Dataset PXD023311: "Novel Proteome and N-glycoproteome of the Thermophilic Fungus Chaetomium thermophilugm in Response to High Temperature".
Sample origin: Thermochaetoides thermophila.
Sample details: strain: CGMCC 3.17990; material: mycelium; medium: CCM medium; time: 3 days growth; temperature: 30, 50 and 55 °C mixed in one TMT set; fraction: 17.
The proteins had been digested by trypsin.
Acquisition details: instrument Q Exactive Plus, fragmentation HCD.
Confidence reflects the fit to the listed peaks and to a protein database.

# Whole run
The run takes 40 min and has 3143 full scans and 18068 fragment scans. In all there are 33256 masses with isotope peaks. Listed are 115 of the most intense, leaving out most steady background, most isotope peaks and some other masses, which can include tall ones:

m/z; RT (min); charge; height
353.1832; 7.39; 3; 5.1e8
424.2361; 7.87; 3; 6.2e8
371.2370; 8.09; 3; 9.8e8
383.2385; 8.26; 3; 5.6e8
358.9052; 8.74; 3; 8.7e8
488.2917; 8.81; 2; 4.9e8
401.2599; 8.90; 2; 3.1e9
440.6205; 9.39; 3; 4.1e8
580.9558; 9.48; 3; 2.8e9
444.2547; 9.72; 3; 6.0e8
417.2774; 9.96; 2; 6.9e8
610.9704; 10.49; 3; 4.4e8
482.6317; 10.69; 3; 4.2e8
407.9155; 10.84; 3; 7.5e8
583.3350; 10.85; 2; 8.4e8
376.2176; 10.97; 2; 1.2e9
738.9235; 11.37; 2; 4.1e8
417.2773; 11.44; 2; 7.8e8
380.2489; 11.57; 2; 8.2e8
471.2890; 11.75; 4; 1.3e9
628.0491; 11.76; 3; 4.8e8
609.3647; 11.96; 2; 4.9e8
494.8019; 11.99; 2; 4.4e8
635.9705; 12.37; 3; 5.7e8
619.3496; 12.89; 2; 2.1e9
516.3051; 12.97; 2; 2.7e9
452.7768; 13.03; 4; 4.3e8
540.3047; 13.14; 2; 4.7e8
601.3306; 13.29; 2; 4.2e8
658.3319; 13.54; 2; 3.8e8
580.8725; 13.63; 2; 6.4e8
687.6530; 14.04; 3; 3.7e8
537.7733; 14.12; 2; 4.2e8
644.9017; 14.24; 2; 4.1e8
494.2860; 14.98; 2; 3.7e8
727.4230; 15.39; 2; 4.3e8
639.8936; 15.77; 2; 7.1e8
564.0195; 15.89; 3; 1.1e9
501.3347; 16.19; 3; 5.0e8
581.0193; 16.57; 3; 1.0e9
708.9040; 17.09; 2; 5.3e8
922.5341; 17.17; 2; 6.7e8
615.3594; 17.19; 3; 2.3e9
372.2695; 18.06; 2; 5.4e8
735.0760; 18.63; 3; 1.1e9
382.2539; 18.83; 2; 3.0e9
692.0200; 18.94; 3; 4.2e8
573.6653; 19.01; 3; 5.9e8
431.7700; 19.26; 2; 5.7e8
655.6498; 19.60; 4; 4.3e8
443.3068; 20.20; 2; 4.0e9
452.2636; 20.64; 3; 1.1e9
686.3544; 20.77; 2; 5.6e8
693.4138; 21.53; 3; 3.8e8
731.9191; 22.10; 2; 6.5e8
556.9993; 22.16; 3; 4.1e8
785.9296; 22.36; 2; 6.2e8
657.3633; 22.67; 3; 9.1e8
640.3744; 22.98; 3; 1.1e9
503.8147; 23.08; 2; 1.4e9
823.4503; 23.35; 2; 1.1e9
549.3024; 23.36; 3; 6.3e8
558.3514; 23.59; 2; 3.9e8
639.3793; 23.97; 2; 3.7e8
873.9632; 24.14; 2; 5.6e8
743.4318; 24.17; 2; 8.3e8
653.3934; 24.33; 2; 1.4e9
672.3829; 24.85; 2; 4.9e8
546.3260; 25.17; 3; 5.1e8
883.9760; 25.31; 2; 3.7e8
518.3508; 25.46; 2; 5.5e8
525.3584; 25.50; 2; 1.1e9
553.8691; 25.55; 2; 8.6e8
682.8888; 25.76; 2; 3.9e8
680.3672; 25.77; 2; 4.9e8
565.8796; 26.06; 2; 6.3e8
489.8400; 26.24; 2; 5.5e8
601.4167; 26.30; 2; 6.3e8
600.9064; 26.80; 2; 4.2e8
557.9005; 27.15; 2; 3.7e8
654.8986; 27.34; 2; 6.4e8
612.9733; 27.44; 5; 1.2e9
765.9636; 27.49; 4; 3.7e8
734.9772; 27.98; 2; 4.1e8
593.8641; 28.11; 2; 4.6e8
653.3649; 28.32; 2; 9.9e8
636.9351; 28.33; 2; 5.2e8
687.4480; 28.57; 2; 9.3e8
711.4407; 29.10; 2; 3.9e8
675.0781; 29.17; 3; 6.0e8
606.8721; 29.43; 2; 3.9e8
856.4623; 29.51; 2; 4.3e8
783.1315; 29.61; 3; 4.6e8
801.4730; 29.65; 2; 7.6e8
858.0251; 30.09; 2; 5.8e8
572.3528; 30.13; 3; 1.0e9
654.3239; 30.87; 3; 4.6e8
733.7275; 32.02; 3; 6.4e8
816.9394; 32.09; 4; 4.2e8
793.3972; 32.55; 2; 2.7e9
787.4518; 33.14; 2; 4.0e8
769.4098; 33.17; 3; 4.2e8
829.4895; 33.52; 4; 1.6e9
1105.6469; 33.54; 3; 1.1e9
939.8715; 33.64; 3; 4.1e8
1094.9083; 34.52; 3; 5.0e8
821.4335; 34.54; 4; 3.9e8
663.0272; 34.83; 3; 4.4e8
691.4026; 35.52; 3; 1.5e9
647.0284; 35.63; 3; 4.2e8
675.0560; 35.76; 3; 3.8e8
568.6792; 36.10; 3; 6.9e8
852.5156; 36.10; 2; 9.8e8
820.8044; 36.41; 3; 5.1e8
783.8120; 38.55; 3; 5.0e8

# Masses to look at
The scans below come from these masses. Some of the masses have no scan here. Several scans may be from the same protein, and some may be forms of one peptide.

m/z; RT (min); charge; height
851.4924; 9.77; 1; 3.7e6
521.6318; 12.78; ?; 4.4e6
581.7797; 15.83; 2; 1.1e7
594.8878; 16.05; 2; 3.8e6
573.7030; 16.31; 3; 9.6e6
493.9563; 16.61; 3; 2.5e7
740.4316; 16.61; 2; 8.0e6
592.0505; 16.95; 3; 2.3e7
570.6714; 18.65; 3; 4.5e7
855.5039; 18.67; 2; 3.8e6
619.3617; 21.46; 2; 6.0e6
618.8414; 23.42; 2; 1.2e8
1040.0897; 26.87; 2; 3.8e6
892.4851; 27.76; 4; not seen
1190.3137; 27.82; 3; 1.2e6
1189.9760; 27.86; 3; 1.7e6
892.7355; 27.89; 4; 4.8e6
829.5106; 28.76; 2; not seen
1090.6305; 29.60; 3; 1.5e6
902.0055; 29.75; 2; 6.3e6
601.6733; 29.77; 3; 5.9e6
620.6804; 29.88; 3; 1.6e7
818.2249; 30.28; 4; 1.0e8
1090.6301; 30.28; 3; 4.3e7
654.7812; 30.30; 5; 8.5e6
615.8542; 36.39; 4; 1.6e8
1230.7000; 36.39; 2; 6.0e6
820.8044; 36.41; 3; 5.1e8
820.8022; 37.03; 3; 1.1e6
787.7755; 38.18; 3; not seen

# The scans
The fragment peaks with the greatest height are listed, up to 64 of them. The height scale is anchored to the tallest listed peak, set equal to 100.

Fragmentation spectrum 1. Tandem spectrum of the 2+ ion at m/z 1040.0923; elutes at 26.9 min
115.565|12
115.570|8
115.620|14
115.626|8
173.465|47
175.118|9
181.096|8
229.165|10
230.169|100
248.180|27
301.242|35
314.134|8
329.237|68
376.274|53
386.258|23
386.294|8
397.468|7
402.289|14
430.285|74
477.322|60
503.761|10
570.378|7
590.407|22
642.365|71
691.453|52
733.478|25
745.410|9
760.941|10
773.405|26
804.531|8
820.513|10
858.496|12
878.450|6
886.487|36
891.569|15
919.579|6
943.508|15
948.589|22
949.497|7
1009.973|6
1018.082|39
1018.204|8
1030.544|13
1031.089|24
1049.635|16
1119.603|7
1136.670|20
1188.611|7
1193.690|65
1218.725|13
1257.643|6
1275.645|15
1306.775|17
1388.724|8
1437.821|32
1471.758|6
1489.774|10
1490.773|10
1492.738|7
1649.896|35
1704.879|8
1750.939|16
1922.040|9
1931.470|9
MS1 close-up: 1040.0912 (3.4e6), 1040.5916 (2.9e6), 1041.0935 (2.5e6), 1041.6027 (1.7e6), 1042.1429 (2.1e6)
Proposed peptide: (tmt)-VTPDMLGSTGSITITK(tmt)
Match probability: 99%
Source protein: Mitochondrial heat shock protein 60-like protein (CTHT_0006080, G0RYB3, Chaetomium thermophilum)
Fragment assignments:
intact tag: 230.169
a1: 301.242
internal TPD: 314.134
b1: 329.237
y1: 376.274
a2: 402.289
b2: 430.285
y2: 477.322
y3: 590.407
b4: 642.365
y4: 691.453
a5: 745.410
b5: 773.405
y5: 804.531
a6: 858.496
b6: 886.487
y6: 891.569
b7: 943.508
y7: 948.589
b8: 1030.544
precursor-H2O++: 1031.089
y8: 1049.635
y9: 1136.670
b10: 1188.611
y10: 1193.690
b11: 1275.645
y11: 1306.775
b12: 1388.724
y12: 1437.821
b13-H2O: 1471.758
b13: 1489.774
b13 iso1: 1490.773
y14: 1649.896
y15: 1750.939

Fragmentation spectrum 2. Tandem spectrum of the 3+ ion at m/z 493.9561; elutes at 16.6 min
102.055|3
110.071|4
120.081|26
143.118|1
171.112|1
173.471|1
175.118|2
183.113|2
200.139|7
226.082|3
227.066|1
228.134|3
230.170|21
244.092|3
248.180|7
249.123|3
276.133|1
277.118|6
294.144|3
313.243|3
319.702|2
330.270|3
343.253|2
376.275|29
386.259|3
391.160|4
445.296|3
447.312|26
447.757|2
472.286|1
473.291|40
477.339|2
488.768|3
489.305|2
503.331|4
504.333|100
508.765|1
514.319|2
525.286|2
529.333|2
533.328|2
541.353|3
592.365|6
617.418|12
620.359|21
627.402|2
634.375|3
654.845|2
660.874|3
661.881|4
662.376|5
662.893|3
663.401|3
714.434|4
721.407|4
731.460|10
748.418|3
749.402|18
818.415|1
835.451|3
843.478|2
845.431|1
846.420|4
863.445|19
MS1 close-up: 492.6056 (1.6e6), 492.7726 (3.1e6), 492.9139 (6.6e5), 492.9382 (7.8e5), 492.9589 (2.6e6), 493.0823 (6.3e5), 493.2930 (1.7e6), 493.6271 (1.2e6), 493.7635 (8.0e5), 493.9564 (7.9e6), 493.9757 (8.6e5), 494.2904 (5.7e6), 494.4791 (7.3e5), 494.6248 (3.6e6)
Proposed peptide: DK(tmt)FENLGAK(tmt)
Match probability: 99%
Source protein: Mitochondrial heat shock protein 60-like protein (CTHT_0006080, G0RYB3, Chaetomium thermophilum)
Fragment assignments:
Imm-E: 102.055
Imm-F: 120.081
internal LG-CO: 143.118
internal LG: 171.112
internal NL-CO: 200.139
internal EN-H2O: 226.082
internal NL: 228.134
intact tag: 230.170
internal EN: 244.092
internal FE-CO: 249.123
internal FE: 277.118
y1: 376.275
internal FEN: 391.160
a2: 445.296
y2: 447.312
b2: 473.291
b6++: 488.768
y3: 504.333
b7-NH3++: 508.765
a3: 592.365
y4: 617.418
b3: 620.359
internal K(tmt)FE: 634.375
y5-NH3: 714.434
a4: 721.407
y5: 731.460
internal K(tmt)FEN: 748.418
b4: 749.402
a5: 835.451
y6-NH3: 843.478
b5-H2O: 845.431
b5-NH3: 846.420
b5: 863.445

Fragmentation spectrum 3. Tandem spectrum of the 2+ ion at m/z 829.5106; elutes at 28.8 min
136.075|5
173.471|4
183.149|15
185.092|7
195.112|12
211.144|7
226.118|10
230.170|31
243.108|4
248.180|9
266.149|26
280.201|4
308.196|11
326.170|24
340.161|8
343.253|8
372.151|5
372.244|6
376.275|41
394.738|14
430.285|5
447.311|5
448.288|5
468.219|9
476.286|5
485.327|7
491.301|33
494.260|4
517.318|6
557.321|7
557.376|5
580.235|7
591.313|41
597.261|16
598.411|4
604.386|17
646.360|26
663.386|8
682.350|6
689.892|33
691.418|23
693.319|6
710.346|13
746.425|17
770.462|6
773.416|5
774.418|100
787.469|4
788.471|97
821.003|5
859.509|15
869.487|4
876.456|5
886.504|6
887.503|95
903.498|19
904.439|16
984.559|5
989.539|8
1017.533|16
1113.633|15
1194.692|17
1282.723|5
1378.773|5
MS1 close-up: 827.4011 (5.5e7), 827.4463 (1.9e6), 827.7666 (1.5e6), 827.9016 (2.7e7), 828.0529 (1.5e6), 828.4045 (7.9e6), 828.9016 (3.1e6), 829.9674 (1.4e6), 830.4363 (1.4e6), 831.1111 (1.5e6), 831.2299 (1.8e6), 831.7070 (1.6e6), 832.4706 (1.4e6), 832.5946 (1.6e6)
Proposed peptide: (tmt)-AALLNGVETLAK(tmt)
Match probability: 90%
Source protein: Mitochondrial heat shock protein 60-like protein (CTHT_0006080, G0RYB3, Chaetomium thermophilum)
Fragment assignments:
intact tag: 230.170
b2: 372.244
y1: 376.275
y2-NH3: 430.285
y2: 447.311
b3: 485.327
b4: 598.411
precursor-NH3++: 821.003
b10-NH3: 1194.692

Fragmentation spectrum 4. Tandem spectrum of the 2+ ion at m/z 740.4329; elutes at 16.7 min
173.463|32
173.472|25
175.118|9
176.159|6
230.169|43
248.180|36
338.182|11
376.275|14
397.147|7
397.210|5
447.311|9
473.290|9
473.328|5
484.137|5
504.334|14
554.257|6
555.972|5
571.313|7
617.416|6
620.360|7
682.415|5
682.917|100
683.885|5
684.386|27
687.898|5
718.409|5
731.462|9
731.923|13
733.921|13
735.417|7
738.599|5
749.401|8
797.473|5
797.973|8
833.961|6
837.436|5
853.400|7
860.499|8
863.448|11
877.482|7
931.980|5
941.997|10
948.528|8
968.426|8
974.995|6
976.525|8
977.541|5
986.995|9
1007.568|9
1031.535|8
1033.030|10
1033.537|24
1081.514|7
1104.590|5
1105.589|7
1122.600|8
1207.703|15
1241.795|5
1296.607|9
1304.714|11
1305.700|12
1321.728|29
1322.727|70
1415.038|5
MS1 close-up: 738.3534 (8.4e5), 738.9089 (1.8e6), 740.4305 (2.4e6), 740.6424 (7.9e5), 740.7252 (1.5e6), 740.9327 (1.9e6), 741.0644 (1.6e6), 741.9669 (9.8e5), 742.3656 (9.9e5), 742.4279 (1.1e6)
The same neutral mass as scan 2, at another charge and at about the same time. Recurring here: scan 2's b3, b4, b5, y1, y2, y3, y4 and y5.
Proposed peptide: DK(tmt)FENLGAK(tmt)
Match probability: 99%
Source protein: Mitochondrial heat shock protein 60-like protein (CTHT_0006080, G0RYB3, Chaetomium thermophilum)
Fragment assignments:
intact tag: 230.169
y1: 376.275
y2: 447.311
b2: 473.290
y3: 504.334
y4: 617.416
b3: 620.360
y8++: 682.917
y5: 731.462
precursor-NH3++: 731.923
b4: 749.401
y6: 860.499
b5: 863.448
a6: 948.528
b6: 976.525
y7: 1007.568
b8: 1104.590

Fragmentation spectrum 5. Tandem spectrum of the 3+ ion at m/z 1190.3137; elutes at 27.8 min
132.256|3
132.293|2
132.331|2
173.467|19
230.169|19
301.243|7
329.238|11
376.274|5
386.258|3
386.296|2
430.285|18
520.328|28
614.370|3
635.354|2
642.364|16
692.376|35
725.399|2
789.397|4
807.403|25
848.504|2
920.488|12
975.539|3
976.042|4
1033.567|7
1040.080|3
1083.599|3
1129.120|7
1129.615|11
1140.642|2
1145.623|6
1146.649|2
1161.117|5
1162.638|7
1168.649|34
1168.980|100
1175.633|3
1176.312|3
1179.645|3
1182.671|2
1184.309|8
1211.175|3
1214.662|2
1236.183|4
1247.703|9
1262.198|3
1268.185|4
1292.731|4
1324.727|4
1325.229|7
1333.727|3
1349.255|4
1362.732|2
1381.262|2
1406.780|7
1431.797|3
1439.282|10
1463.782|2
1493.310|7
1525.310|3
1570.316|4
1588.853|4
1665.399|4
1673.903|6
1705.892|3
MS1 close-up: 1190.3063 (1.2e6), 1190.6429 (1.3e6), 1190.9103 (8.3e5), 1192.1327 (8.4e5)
Proposed peptide: (tmt)-VTPDM(ox)LGSTGSITITK(tmt)EDTIILN(deam)GDGSK(tmt) picked at isotope +1
Match probability: 90%
Source protein: Mitochondrial heat shock protein 60-like protein (CTHT_0006080, G0RYB3, Chaetomium thermophilum)
Fragment assignments:
intact tag: 230.169
a1: 301.243
b1: 329.238
y1: 376.274
b2: 430.285
y3: 520.328
a4: 614.370
y4: 635.354
b4: 642.364
y5: 692.376
b5-CH4SO: 725.399
b5: 789.397
y6: 807.403
y7: 920.488
y14++: 975.539
y14++ iso1: 976.042
y8: 1033.567
y9-NH3: 1129.615
y9: 1146.649
b18++: 1161.117
precursor-CH4SO+++: 1168.649
precursor-CH4SO+++ iso1: 1168.980
y18++: 1182.671
precursor-NH3+++: 1184.309
y19++: 1211.175
y10: 1247.703
b20++: 1268.185
b21++: 1324.727
y22-NH3++: 1325.229
y22++: 1333.727
y11: 1362.732
b22++: 1381.262
y24++: 1463.782

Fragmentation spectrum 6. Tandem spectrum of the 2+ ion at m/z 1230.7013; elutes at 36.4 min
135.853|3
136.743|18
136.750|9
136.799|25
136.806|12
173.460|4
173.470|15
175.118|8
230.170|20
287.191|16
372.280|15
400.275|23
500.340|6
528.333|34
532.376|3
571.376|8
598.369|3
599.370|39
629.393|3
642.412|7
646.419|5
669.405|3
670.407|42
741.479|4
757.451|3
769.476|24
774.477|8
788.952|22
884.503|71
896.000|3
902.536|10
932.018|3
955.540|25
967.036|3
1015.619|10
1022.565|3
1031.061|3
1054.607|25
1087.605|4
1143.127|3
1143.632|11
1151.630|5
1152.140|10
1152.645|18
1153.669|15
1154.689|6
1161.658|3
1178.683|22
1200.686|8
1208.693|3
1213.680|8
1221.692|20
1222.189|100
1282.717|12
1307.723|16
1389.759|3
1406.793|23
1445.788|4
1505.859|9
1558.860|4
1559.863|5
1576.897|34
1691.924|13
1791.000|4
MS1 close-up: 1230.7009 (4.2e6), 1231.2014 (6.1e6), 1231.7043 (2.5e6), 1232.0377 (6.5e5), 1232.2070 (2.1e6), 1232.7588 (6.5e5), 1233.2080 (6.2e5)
Proposed peptide: (tmt)-GIQAAVDAVVEYLQQNK(tmt)R
Match probability: 99%
Source protein: Mitochondrial heat shock protein 60-like protein (CTHT_0006080, G0RYB3, Chaetomium thermophilum)
Fragment assignments:
y1: 175.118
intact tag: 230.170
b1: 287.191
a2: 372.280
b2: 400.275
a3: 500.340
b3: 528.333
y2: 532.376
a4: 571.376
b4: 599.370
y3-NH3: 629.393
a5: 642.412
y3: 646.419
b5: 670.407
a6: 741.479
y4-NH3: 757.451
b6: 769.476
y4: 774.477
y11++: 788.952
b7: 884.503
y13++: 896.000
y5: 902.536
b8: 955.540
y15++: 967.036
y6: 1015.619
y16++: 1031.061
b9: 1054.607
y17++: 1087.605
b10: 1153.669
y7-NH3: 1161.658
y7: 1178.683
precursor-H2O++: 1221.692
precursor-NH3++: 1222.189
b11: 1282.717
y8: 1307.723
y9-NH3: 1389.759
y9: 1406.793
b12: 1445.788
y10: 1505.859
b13: 1558.860
y11-NH3: 1559.863
y11: 1576.897
y12: 1691.924
y13: 1791.000

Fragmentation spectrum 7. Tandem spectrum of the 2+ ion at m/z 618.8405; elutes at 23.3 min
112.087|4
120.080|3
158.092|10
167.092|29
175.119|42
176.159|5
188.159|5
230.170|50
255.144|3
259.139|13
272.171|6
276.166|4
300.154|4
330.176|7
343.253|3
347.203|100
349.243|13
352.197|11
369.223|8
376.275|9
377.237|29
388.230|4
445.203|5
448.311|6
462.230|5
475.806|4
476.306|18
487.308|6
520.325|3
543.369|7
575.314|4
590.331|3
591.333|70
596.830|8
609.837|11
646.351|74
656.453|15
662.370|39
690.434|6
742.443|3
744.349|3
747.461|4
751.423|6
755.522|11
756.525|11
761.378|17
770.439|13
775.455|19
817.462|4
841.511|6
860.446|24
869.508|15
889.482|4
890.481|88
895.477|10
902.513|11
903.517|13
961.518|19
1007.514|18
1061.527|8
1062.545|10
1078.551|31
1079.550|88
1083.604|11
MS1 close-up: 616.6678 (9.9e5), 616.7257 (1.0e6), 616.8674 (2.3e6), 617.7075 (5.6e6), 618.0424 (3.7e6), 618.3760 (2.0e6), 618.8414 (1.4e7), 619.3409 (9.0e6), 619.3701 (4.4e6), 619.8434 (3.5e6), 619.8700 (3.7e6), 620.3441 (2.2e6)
Proposed peptide: (tmt)-FVDALN(deam)ATR
Match probability: 99%
Source protein: Mitochondrial heat shock protein 60-like protein (CTHT_0006080, G0RYB3, Chaetomium thermophilum)
Fragment assignments:
Imm-R-NH3: 112.087
Imm-F: 120.080
y1-NH3: 158.092
y1: 175.119
intact tag: 230.170
y2-NH3: 259.139
y2: 276.166
internal DAL: 300.154
y3-NH3: 330.176
y3: 347.203
a1: 349.243
b1: 377.237
y4-NH3: 445.203
a2: 448.311
y4: 462.230
b2: 476.306
y5: 575.314
b3: 591.333
precursor-H2O++: 609.837
y6: 646.351
b4: 662.370
y7-NH3: 744.349
a5: 747.461
y7: 761.378
b5: 775.455
y8: 860.446
b6: 890.481
b7: 961.518

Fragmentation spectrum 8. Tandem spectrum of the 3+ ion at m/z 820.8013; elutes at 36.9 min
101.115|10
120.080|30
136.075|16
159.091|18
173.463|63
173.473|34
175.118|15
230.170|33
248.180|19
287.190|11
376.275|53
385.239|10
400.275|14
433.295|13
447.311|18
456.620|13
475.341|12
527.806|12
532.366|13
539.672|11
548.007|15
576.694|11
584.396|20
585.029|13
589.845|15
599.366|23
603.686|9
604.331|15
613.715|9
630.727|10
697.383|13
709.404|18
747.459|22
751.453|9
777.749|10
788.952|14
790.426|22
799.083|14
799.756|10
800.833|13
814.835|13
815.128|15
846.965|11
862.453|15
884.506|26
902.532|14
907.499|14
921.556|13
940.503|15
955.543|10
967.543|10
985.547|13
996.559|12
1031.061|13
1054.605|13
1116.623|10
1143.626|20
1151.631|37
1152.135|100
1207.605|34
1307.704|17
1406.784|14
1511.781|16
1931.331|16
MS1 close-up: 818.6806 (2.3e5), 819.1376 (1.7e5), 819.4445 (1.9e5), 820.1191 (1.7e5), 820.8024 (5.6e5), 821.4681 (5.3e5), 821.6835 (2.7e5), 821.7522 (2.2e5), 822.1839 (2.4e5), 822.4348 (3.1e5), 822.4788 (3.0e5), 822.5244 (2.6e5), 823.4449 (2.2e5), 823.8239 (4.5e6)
The same neutral mass as scan 6, in a different charge state. Recurring here: that scan's b9, y1, y2, y5, y8, y9, y11++ and y16++.
Proposed peptide: (tmt)-GIQAAVDAVVEYLQQNK(tmt)R
Match probability: 99%
Source protein: Mitochondrial heat shock protein 60-like protein (CTHT_0006080, G0RYB3, Chaetomium thermophilum)
Fragment assignments:
Imm-Y: 136.075
y1: 175.118
intact tag: 230.170
b1: 287.190
b2: 400.275
y2: 532.366
y7++: 589.845
b4: 599.366
b6-H2O: 751.453
y11++: 788.952
precursor-NH3+++: 815.128
b7: 884.506
y5: 902.532
b8: 955.543
y16++: 1031.061
b9: 1054.605
b17++: 1143.626
y8: 1307.704
y9: 1406.784

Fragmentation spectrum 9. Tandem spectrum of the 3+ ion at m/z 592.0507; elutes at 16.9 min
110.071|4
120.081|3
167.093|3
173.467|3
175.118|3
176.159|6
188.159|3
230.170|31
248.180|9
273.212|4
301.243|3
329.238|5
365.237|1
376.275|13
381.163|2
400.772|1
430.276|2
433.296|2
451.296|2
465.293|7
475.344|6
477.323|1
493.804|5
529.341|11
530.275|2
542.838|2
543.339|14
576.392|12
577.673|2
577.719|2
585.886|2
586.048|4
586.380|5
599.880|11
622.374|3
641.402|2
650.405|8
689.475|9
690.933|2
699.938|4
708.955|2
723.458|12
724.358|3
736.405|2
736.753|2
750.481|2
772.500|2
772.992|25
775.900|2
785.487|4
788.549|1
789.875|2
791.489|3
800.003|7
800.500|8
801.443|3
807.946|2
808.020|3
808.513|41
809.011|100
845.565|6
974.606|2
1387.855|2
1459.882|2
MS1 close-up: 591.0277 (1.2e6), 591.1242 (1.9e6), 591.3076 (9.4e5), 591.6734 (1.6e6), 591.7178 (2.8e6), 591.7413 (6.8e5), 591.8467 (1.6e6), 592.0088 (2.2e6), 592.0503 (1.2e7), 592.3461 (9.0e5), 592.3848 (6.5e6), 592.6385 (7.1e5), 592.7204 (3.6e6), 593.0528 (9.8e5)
Proposed peptide: no peptide assigned

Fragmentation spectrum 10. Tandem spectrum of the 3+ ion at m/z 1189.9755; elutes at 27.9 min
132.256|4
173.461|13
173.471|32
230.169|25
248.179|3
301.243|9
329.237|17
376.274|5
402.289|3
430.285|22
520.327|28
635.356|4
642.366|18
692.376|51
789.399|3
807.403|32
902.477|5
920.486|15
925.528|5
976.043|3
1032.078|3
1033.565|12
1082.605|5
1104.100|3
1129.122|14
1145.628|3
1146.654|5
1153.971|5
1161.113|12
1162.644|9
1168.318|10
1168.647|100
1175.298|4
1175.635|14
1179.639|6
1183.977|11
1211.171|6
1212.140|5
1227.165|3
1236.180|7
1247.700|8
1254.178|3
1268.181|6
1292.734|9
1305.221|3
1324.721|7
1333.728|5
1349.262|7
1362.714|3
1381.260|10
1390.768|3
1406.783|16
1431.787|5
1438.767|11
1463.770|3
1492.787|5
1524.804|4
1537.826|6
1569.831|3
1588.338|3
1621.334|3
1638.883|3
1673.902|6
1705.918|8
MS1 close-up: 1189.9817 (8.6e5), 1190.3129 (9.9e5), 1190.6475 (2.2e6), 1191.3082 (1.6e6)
Relative to scan 1, the neutral mass is about 1488.73 Da heavier. The peaks in common include scan 1's b1, b2, b4 and y1.
Proposed peptide: (tmt)-VTPDM(ox)LGSTGSITITK(tmt)EDTIILN(deam)GDGSK(tmt)
Match probability: 99%
Source protein: Mitochondrial heat shock protein 60-like protein (CTHT_0006080, G0RYB3, Chaetomium thermophilum)
Fragment assignments:
intact tag: 230.169
a1: 301.243
b1: 329.237
y1: 376.274
a2: 402.289
b2: 430.285
y3: 520.327
y4: 635.356
b4: 642.366
y5: 692.376
b5: 789.399
y6: 807.403
b6: 902.477
y7: 920.486
y15++: 1032.078
y8: 1033.565
y16++: 1082.605
y9: 1146.654
b18++: 1161.113
precursor-CH4SO+++: 1168.647
precursor-H2O+++: 1183.977
y19++: 1211.171
y10: 1247.700
b20++: 1268.181
y21++: 1305.221
b21++: 1324.721
y22++: 1333.728
y11: 1362.714
b22++: 1381.260
y24-CH4SO++: 1431.787
b23++: 1438.767
y24++: 1463.770
b25++: 1524.804
y26-CH4SO++: 1537.826
y26++: 1569.831

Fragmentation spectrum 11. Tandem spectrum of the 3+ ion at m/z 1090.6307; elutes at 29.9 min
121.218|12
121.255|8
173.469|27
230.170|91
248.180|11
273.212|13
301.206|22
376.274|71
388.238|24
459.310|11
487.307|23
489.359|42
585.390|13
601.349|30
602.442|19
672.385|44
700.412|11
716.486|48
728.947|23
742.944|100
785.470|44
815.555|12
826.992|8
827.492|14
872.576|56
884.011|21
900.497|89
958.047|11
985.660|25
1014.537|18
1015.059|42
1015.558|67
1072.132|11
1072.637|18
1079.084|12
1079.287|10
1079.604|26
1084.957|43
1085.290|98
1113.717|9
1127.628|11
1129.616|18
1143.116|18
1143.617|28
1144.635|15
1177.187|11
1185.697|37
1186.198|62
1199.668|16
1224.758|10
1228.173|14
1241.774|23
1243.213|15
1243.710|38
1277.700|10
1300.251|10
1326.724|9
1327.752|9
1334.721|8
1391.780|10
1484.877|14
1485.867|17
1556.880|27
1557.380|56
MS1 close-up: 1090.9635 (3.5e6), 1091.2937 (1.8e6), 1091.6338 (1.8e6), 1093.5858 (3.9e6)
Proposed peptide: (tmt)-ASVNALN(deam)NLK(tmt)PANFDQQLGVNIIK(tmt)
Match probability: 99%
Source protein: Mitochondrial heat shock protein 60-like protein (CTHT_0006080, G0RYB3, Chaetomium thermophilum)
Fragment assignments:
intact tag: 230.170
a1: 273.212
b1: 301.206
y1: 376.274
b2: 388.238
a3: 459.310
b3: 487.307
y2: 489.359
internal NLK(tmt): 585.390
b4: 601.349
y3: 602.442
b5: 672.385
internal N(deam)NLK(tmt): 700.412
y4: 716.486
b10++: 742.944
b6: 785.470
y5: 815.555
b12++: 826.992
b12++ iso1: 827.492
y6: 872.576
b13++: 884.011
b7: 900.497
y7: 985.660
b8: 1014.537
b15++: 1015.059
b15++ iso1: 1015.558
y15++: 1072.132
y15++ iso1: 1072.637
b16++: 1079.084
precursor-NH3+++: 1084.957
precursor-NH3+++ iso1: 1085.290
y8: 1113.717
b9: 1127.628
b17++: 1143.116
b17++ iso1: 1143.617
y17-NH3++: 1177.187
y17++: 1185.697
y17++ iso1: 1186.198
b18++: 1199.668
y9-NH3: 1224.758
b19++: 1228.173
y9: 1241.774
y18++: 1243.213
y18++ iso1: 1243.710
b20++: 1277.700
b21++: 1334.721
b10: 1484.877
y11-H2O: 1485.867

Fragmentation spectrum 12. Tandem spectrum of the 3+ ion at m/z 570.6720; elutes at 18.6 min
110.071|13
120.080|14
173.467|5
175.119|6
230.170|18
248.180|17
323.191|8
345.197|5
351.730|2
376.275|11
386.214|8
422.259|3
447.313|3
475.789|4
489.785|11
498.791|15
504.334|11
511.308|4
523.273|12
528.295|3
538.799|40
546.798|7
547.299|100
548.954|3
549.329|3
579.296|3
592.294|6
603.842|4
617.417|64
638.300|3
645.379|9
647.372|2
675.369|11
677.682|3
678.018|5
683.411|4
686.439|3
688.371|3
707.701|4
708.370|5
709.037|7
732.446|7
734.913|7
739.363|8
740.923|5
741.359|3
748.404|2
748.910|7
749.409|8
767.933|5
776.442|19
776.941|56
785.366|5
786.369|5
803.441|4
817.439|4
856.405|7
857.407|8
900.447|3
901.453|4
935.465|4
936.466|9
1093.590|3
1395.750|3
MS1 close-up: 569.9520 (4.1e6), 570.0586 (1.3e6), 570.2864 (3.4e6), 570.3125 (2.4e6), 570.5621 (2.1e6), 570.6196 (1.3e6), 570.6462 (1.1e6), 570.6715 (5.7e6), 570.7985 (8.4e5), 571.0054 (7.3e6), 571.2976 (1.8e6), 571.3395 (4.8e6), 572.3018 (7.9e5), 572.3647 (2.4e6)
Against scan 4, the neutral mass is about 230.14 Da heavier. The peaks in common include scan 4's y1, y2, y3 and y4. Shifted by that mass: that scan's b5 to 1093.590.
Proposed peptide: (tmt)-DK(tmt)FEN(deam)LGAK(tmt)
Match probability: 99%
Source protein: Mitochondrial heat shock protein 60-like protein (CTHT_0006080, G0RYB3, Chaetomium thermophilum)
Fragment assignments:
Imm-F: 120.080
intact tag: 230.170
b1: 345.197
b2++: 351.730
y1: 376.275
y2: 447.313
b4++: 489.785
y3: 504.334
b5++: 547.299
b6++: 603.842
y4: 617.417
y8++: 683.411
y5: 732.446
b5: 1093.590

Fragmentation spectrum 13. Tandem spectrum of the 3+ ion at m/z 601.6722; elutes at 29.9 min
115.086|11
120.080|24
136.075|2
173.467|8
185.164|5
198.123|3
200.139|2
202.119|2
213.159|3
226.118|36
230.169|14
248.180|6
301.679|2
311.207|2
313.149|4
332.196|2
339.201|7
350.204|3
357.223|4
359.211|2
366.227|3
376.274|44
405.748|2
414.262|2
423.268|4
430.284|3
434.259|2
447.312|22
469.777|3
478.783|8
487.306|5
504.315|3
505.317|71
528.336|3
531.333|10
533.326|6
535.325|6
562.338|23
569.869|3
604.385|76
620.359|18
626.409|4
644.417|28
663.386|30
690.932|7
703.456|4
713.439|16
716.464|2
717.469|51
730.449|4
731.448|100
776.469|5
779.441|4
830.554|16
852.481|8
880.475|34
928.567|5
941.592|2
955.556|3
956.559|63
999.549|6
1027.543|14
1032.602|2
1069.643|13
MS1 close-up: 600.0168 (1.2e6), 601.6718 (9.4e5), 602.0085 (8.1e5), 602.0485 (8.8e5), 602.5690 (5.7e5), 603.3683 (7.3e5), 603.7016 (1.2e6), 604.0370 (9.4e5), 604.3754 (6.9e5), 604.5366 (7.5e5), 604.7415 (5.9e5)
Proposed peptide: (tmt)-GFVSPYFITDAK(tmt)
Match probability: 99%
Source protein: Mitochondrial heat shock protein 60-like protein (CTHT_0006080, G0RYB3, Chaetomium thermophilum)
Fragment assignments:
Imm-F: 120.080
Imm-Y: 136.075
intact tag: 230.169
y4++: 332.196
y1: 376.274
y2-NH3: 430.284
b2: 434.259
y2: 447.312
b3: 533.326
y3: 562.338
b4: 620.359
y4: 663.386
y5: 776.469
a6: 852.481
b6: 880.475
a7: 999.549
b7: 1027.543

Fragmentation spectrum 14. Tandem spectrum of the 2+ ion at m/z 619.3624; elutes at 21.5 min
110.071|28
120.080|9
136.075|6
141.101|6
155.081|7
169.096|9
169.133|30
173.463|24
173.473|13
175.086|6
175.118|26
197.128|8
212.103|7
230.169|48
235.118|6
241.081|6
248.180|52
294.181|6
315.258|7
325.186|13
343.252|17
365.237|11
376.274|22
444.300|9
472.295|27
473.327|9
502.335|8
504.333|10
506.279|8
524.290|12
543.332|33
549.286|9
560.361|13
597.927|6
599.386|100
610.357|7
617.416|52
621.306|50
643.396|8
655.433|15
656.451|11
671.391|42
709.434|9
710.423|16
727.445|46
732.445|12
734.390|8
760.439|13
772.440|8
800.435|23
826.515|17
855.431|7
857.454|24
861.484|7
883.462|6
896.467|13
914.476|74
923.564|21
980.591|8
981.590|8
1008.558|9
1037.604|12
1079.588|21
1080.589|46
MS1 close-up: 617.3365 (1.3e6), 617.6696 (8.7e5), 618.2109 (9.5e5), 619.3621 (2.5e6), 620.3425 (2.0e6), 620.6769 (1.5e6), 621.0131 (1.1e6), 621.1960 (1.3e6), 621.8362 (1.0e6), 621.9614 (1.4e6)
Compared with scan 12, this peptide measures about 472.28 Da lighter. The peaks in common include that scan's y1, y3, y4 and y5. Moved by the same mass: that scan's b5 to 621.306 (b3 here).
Proposed peptide: (tmt)-FEN(deam)LGAK(tmt)
Match probability: 99%
Source protein: Mitochondrial heat shock protein 60-like protein (CTHT_0006080, G0RYB3, Chaetomium thermophilum)
Fragment assignments:
Imm-F: 120.080
intact tag: 230.169
y1: 376.274
y3: 504.333
b2: 506.279
precursor-H2O++: 610.357
y4: 617.416
b3: 621.306
y5: 732.445
b4: 734.390
y6: 861.484

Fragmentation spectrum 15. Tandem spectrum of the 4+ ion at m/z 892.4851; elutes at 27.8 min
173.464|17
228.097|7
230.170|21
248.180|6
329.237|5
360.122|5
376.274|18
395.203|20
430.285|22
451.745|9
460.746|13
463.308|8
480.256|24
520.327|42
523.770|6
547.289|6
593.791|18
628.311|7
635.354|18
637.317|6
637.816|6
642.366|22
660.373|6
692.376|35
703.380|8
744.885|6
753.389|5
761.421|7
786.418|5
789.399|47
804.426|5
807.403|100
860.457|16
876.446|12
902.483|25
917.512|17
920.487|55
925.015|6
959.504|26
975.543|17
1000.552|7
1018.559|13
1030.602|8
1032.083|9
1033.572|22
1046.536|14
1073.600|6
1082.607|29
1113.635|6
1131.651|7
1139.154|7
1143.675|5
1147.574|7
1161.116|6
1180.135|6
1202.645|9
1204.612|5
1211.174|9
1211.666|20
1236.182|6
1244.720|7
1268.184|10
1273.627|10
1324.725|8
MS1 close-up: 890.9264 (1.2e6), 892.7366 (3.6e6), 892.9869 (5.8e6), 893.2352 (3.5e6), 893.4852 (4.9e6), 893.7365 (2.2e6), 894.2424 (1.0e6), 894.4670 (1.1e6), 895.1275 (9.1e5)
Relative to scan 10, the neutral mass is about 0.99 Da lighter. Recurring here: that scan's b6, b18++, b20++, b21++, y1, y3, y4 and y5.
Proposed peptide: (tmt)-VTPDM(ox)LGSTGSITITK(tmt)EDTIILNGDGSK(tmt)
Match probability: 90%
Source protein: Mitochondrial heat shock protein 60-like protein (CTHT_0006080, G0RYB3, Chaetomium thermophilum)
Fragment assignments:
intact tag: 230.170
b1: 329.237
internal PDM(ox): 360.122
y1: 376.274
y6-NH3++: 395.203
b2: 430.285
y7-NH3++: 451.745
y2: 463.308
y3: 520.327
y4: 635.354
b4: 642.366
y5: 692.376
internal TK(tmt)ED: 703.380
b5: 789.399
b6: 902.483
b7: 959.504
b8: 1046.536
y16-NH3++: 1073.600
b9: 1147.574
b18++: 1161.116
b19-H2O++: 1202.645
b10: 1204.612
b20++: 1268.184
b11-H2O: 1273.627
b21++: 1324.725

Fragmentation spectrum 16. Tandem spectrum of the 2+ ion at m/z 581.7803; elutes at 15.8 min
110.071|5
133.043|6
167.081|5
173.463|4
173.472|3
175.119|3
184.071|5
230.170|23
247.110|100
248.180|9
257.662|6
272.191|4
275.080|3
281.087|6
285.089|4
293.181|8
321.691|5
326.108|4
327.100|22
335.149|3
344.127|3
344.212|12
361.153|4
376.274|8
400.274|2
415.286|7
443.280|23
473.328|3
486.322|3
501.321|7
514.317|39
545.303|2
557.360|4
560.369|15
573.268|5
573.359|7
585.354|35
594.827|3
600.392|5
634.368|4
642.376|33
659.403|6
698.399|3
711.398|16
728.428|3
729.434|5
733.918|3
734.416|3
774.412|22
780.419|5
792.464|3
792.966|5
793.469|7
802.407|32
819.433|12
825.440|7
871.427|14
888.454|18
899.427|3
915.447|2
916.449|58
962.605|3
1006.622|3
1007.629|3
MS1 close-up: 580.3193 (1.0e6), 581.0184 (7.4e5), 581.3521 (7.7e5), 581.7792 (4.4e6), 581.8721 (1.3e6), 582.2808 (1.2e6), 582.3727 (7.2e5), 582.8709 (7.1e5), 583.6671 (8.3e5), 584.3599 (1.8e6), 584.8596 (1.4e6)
Proposed peptide: (tmt)-NVAAGC(cam)NPM
Match probability: 99%
Source protein: Mitochondrial heat shock protein 60-like protein (CTHT_0006080, G0RYB3, Chaetomium thermophilum)
Fragment assignments:
Imm-C(cam): 133.043
intact tag: 230.170
y2: 247.110
internal C(cam)N: 275.080
y3-NH3: 344.127
b1: 344.212
y3: 361.153
a2: 415.286
b2: 443.280
a3: 486.322
b3: 514.317
a4: 557.360
precursor-NH3++: 573.268
b4: 585.354
b5: 642.376
a6: 774.412
b6: 802.407
a7: 888.454
b7-NH3: 899.427
b7: 916.449

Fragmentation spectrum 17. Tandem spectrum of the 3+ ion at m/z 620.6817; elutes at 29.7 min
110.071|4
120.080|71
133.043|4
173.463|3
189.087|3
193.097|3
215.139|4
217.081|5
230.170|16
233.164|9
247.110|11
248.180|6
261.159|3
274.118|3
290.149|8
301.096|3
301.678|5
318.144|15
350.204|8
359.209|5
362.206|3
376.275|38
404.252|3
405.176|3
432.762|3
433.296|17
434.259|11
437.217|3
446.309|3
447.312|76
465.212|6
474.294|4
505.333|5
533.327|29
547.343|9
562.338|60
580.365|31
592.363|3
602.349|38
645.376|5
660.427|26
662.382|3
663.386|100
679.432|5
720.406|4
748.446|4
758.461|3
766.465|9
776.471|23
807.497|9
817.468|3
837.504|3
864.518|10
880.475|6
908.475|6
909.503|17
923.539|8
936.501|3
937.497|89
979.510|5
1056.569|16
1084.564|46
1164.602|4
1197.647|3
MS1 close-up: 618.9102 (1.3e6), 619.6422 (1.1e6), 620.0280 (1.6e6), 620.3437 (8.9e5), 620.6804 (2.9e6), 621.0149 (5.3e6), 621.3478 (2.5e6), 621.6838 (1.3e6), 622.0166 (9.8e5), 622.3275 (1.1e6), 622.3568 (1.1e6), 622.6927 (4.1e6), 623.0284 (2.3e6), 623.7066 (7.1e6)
Proposed peptide: none found

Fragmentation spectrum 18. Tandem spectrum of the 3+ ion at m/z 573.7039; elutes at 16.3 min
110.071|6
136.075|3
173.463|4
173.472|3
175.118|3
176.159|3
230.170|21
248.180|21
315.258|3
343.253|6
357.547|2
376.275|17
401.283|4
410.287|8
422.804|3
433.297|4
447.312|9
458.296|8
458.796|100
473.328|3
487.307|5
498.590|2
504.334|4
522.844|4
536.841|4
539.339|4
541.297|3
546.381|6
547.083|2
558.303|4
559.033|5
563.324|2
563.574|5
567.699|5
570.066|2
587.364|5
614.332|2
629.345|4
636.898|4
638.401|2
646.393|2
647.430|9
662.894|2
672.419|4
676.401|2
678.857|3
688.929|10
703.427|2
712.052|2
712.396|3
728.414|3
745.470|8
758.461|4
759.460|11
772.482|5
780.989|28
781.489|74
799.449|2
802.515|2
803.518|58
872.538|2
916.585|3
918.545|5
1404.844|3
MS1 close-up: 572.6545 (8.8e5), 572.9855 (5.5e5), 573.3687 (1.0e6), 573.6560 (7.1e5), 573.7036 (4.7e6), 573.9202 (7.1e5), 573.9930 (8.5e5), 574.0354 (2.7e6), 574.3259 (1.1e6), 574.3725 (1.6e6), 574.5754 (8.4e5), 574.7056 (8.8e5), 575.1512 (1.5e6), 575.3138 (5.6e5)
Proposed peptide: (tmt)-ITK(tmt)DGVTVAK(tmt)
Match probability: 99%
Source protein: Mitochondrial heat shock protein 60-like protein (CTHT_0006080, G0RYB3, Chaetomium thermophilum)
Fragment assignments:
intact tag: 230.170
a1: 315.258
b1: 343.253
y1: 376.275
b3++: 401.283
y2: 447.312
b4++: 458.796
b5++: 487.307
b6++: 536.841
y3: 546.381
precursor-H2O+++: 567.699
b7++: 587.364
b8++: 636.898
y8++: 638.401
y4: 647.430
b9++: 672.419
y9++: 688.929
y6: 803.518
b4: 916.585
y7: 918.545

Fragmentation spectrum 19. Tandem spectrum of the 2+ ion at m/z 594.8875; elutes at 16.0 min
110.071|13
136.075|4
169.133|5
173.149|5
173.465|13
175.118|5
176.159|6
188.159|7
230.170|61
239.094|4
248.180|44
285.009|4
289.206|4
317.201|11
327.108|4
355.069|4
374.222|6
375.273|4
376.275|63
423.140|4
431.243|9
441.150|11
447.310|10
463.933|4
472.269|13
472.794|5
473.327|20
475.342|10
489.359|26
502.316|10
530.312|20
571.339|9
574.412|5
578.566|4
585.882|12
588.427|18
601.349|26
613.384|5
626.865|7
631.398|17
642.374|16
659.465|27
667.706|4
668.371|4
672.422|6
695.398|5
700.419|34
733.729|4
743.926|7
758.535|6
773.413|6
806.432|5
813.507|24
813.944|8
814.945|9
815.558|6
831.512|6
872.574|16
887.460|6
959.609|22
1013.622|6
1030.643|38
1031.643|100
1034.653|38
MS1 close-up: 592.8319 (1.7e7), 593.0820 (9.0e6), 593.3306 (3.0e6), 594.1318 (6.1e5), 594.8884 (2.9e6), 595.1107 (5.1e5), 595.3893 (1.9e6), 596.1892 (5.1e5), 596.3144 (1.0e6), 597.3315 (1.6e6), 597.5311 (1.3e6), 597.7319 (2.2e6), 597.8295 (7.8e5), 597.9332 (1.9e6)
Proposed peptide: (tmt)-SGGVAVIK(tmt)
Match probability: 99%
Source protein: Mitochondrial heat shock protein 60-like protein (CTHT_0006080, G0RYB3, Chaetomium thermophilum)
Fragment assignments:
intact tag: 230.170
a1: 289.206
b1: 317.201
b2: 374.222
y1: 376.275
b3: 431.243
y2: 489.359
a4: 502.316
b4: 530.312
precursor-H2O++: 585.882
y3: 588.427
b5: 601.349
y4: 659.465
a6: 672.422
b6: 700.419
y5: 758.535
b7: 813.507
y6: 815.558
y7: 872.574

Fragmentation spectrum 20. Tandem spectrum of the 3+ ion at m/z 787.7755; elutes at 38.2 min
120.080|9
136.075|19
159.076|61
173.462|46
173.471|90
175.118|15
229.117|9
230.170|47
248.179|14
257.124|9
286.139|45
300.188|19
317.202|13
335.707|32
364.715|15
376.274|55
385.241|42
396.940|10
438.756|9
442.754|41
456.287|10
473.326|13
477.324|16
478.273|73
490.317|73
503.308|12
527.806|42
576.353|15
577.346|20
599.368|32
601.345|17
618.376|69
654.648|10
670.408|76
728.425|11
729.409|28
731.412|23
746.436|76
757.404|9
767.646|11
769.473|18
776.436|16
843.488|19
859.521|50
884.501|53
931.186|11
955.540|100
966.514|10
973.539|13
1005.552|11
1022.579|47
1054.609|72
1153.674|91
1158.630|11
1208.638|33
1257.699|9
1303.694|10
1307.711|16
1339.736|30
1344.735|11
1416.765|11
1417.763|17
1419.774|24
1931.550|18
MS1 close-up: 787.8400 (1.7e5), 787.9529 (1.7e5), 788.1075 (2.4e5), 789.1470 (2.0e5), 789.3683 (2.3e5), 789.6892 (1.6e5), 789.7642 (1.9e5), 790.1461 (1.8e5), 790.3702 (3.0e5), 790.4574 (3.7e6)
Against scan 8, the neutral mass is about 99.08 Da lighter. Recurring here: scan 8's b4, b7, b8 and b9. Moved by the same mass: scan 8's y8 to 1208.638 (y7 here), y9 to 1307.711 (y8 here).
Proposed peptide: (tmt)-GIQAAVDAVVE(cam)YLQQNK(tmt)
Match probability: 90%
Source protein: Mitochondrial heat shock protein 60-like protein (CTHT_0006080, G0RYB3, Chaetomium thermophilum)
Fragment assignments:
Imm-Y: 136.075
intact tag: 230.170
internal QQ: 257.124
internal VE(cam): 286.139
y1: 376.274
y2: 490.317
b4: 599.368
y3-NH3: 601.345
y3: 618.376
b5: 670.408
y4-H2O: 728.425
y4-NH3: 729.409
y4: 746.436
b6: 769.473
y5: 859.521
b7: 884.501
b8: 955.540
y6-NH3: 1005.552
y6: 1022.579
b9: 1054.609
b10: 1153.674
y7: 1208.638
y8: 1307.711
b11: 1339.736

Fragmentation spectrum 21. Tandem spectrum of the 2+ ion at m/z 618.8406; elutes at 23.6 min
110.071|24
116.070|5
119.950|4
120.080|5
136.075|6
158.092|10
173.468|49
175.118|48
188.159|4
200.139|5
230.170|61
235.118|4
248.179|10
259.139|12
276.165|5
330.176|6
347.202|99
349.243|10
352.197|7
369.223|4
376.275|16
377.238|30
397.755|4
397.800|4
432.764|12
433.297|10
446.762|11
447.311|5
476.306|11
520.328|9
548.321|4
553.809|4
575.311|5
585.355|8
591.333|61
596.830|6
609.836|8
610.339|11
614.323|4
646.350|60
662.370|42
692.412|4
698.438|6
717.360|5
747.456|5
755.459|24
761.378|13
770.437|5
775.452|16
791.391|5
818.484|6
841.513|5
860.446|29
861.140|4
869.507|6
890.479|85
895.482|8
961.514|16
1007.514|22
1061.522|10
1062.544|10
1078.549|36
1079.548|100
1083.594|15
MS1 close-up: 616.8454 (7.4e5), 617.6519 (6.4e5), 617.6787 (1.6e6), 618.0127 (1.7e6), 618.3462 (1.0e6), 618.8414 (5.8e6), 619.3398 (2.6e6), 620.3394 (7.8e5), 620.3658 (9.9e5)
Same precursor as scan 7 and at about the same time. The peaks in common include scan 7's b7, y1, y2, y3, y5, y6, y7 and y8.
Proposed peptide: (tmt)-FVDALN(deam)ATR
Match probability: 99%
Source protein: Mitochondrial heat shock protein 60-like protein (CTHT_0006080, G0RYB3, Chaetomium thermophilum)
Fragment assignments:
Imm-F: 120.080
y1-NH3: 158.092
y1: 175.118
intact tag: 230.170
y2-NH3: 259.139
y2: 276.165
y3-NH3: 330.176
y3: 347.202
a1: 349.243
b1: 377.238
b2: 476.306
y5: 575.311
b3: 591.333
precursor-H2O++: 609.836
precursor-H2O++ iso1: 610.339
y6: 646.350
b4: 662.370
a5: 747.456
y7: 761.378
b5: 775.452
y8: 860.446
b6: 890.479
b7: 961.514

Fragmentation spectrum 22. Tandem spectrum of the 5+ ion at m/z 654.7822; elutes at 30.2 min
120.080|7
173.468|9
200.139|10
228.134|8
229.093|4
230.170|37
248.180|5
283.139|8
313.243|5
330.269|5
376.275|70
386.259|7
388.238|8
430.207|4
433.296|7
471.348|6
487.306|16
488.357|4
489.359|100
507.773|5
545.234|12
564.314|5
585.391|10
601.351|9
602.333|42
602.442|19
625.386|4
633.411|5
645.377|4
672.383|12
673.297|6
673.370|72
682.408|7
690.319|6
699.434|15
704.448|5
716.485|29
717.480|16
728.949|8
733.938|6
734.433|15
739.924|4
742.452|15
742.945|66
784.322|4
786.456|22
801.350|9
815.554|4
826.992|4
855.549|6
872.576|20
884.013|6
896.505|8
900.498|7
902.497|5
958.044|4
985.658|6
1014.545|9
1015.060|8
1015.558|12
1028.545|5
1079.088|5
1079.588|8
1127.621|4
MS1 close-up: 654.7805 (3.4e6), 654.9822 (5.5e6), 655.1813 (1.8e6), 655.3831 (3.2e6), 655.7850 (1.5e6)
The same neutral mass as scan 11, at another charge and at about the same time. A modification may sit on another residue here, which would move the fragments between the two sites. The peaks in common include scan 11's b16++, y1, y2, y3, y4, y5, y6 and y7.
Proposed peptide: (tmt)-ASVN(deam)ALNNLK(tmt)PANFDQQLGVNIIK(tmt)
Match probability: 99%
Source protein: Mitochondrial heat shock protein 60-like protein (CTHT_0006080, G0RYB3, Chaetomium thermophilum)
Fragment assignments:
Imm-F: 120.080
internal LN-CO: 200.139
internal LN: 228.134
internal NN: 229.093
intact tag: 230.170
internal PAN: 283.139
y1: 376.275
b2: 388.238
internal PANF: 430.207
y2-H2O: 471.348
b3: 487.306
y2: 489.359
internal PANFD: 545.234
internal NLK(tmt): 585.391
b4: 602.333
y3: 602.442
a5: 645.377
internal PANFDQ: 673.297
b5: 673.370
internal NNLK(tmt): 699.434
y4: 716.485
b10-H2O++: 733.938
b10-NH3++: 734.433
b10++: 742.945
b6: 786.456
y5: 815.554
b12++: 826.992
y6-NH3: 855.549
y6: 872.576
b13++: 884.013
b7: 900.498
y7: 985.658
b8: 1014.545
b15++: 1015.060
b15++ iso1: 1015.558
b16++: 1079.088
b16++ iso1: 1079.588
b9: 1127.621

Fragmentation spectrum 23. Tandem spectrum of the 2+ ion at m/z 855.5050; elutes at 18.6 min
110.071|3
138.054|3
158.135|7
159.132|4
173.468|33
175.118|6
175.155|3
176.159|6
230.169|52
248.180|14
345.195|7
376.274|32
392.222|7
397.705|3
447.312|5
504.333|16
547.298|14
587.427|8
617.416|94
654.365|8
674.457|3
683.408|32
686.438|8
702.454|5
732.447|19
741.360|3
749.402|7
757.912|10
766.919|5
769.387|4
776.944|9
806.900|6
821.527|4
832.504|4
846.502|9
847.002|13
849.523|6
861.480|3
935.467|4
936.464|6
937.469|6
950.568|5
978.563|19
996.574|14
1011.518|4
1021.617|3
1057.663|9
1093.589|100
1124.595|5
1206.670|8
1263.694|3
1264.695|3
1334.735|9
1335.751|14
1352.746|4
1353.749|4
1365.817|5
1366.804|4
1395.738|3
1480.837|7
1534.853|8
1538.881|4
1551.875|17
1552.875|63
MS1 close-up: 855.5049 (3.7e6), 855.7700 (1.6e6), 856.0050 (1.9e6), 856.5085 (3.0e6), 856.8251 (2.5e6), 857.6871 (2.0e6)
Same neutral mass as scan 12, at another charge and at about the same time. Shared peaks include scan 12's b5, b5++, y1, y2, y3, y4, y5 and y8++.
Proposed peptide: (tmt)-DK(tmt)FEN(deam)LGAK(tmt)
Match probability: 99%
Source protein: Mitochondrial heat shock protein 60-like protein (CTHT_0006080, G0RYB3, Chaetomium thermophilum)
Fragment assignments:
intact tag: 230.169
b1: 345.195
y1: 376.274
y2: 447.312
y3: 504.333
b5++: 547.298
y4: 617.416
a2: 674.457
y8++: 683.408
b2: 702.454
y5: 732.447
internal K(tmt)FEN(deam): 749.402
a3: 821.527
precursor-H2O++: 846.502
precursor-H2O++ iso1: 847.002
b3: 849.523
y6: 861.480
a4: 950.568
b4: 978.563
b5: 1093.589
b6: 1206.670
b7: 1263.694
b7 iso1: 1264.695
b8: 1334.735
y8: 1365.817

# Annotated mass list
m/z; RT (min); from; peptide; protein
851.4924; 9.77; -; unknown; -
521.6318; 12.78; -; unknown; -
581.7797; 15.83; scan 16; (tmt)-NVAAGC(cam)NPM; Mitochondrial heat shock protein 60-like protein (G0RYB3)
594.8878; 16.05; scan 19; (tmt)-SGGVAVIK(tmt); Mitochondrial heat shock protein 60-like protein (G0RYB3)
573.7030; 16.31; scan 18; (tmt)-ITK(tmt)DGVTVAK(tmt); Mitochondrial heat shock protein 60-like protein (G0RYB3)
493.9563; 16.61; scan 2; DK(tmt)FENLGAK(tmt); Mitochondrial heat shock protein 60-like protein (G0RYB3)
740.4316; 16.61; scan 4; DK(tmt)FENLGAK(tmt); Mitochondrial heat shock protein 60-like protein (G0RYB3)
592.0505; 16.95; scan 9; unknown; -
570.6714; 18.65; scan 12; (tmt)-DK(tmt)FEN(deam)LGAK(tmt); Mitochondrial heat shock protein 60-like protein (G0RYB3)
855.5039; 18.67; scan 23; (tmt)-DK(tmt)FEN(deam)LGAK(tmt); Mitochondrial heat shock protein 60-like protein (G0RYB3)
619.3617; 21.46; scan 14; (tmt)-FEN(deam)LGAK(tmt); Mitochondrial heat shock protein 60-like protein (G0RYB3)
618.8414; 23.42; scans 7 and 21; (tmt)-FVDALN(deam)ATR; Mitochondrial heat shock protein 60-like protein (G0RYB3)
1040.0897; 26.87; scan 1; (tmt)-VTPDMLGSTGSITITK(tmt); Mitochondrial heat shock protein 60-like protein (G0RYB3)
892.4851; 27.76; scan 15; (tmt)-VTPDM(ox)LGSTGSITITK(tmt)EDTIILNGDGSK(tmt); Mitochondrial heat shock protein 60-like protein (G0RYB3)
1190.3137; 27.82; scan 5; (tmt)-VTPDM(ox)LGSTGSITITK(tmt)EDTIILN(deam)GDGSK(tmt) picked at isotope +1; Mitochondrial heat shock protein 60-like protein (G0RYB3)
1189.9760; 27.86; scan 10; (tmt)-VTPDM(ox)LGSTGSITITK(tmt)EDTIILN(deam)GDGSK(tmt); Mitochondrial heat shock protein 60-like protein (G0RYB3)
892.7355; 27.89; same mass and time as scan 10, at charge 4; (tmt)-VTPDM(ox)LGSTGSITITK(tmt)EDTIILN(deam)GDGSK(tmt); Mitochondrial heat shock protein 60-like protein (G0RYB3)
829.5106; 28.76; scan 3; (tmt)-AALLNGVETLAK(tmt); Mitochondrial heat shock protein 60-like protein (G0RYB3)
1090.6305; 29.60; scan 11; (tmt)-ASVNALN(deam)NLK(tmt)PANFDQQLGVNIIK(tmt); Mitochondrial heat shock protein 60-like protein (G0RYB3)
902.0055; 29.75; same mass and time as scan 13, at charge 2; (tmt)-GFVSPYFITDAK(tmt); Mitochondrial heat shock protein 60-like protein (G0RYB3)
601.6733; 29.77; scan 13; (tmt)-GFVSPYFITDAK(tmt); Mitochondrial heat shock protein 60-like protein (G0RYB3)
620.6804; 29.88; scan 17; unknown; -
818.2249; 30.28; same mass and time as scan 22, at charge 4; (tmt)-ASVN(deam)ALNNLK(tmt)PANFDQQLGVNIIK(tmt); Mitochondrial heat shock protein 60-like protein (G0RYB3)
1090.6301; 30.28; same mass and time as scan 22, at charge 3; (tmt)-ASVN(deam)ALNNLK(tmt)PANFDQQLGVNIIK(tmt); Mitochondrial heat shock protein 60-like protein (G0RYB3)
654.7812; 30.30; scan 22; (tmt)-ASVN(deam)ALNNLK(tmt)PANFDQQLGVNIIK(tmt); Mitochondrial heat shock protein 60-like protein (G0RYB3)
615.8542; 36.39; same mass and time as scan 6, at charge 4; (tmt)-GIQAAVDAVVEYLQQNK(tmt)R; Mitochondrial heat shock protein 60-like protein (G0RYB3)
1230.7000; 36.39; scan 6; (tmt)-GIQAAVDAVVEYLQQNK(tmt)R; Mitochondrial heat shock protein 60-like protein (G0RYB3)
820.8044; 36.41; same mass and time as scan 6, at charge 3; (tmt)-GIQAAVDAVVEYLQQNK(tmt)R; Mitochondrial heat shock protein 60-like protein (G0RYB3)
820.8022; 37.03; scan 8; (tmt)-GIQAAVDAVVEYLQQNK(tmt)R; Mitochondrial heat shock protein 60-like protein (G0RYB3)
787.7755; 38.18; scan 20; (tmt)-GIQAAVDAVVE(cam)YLQQNK(tmt); Mitochondrial heat shock protein 60-like protein (G0RYB3)

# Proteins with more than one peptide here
- Scans 1, 2, 3, 4, 5, 6, 7, 8, 10, 11, 12, 13, 14, 15, 16, 18, 19, 20, 21, 22 and 23: 13 peptides of Mitochondrial heat shock protein 60-like protein (CTHT_0006080, G0RYB3, Chaetomium thermophilum). These scans cover residues 40-51, 75-84, 90-98, 132-140, 145-162, 224-235, 338-365, 400-407, 423-431 and 449-472 of its 575 residues.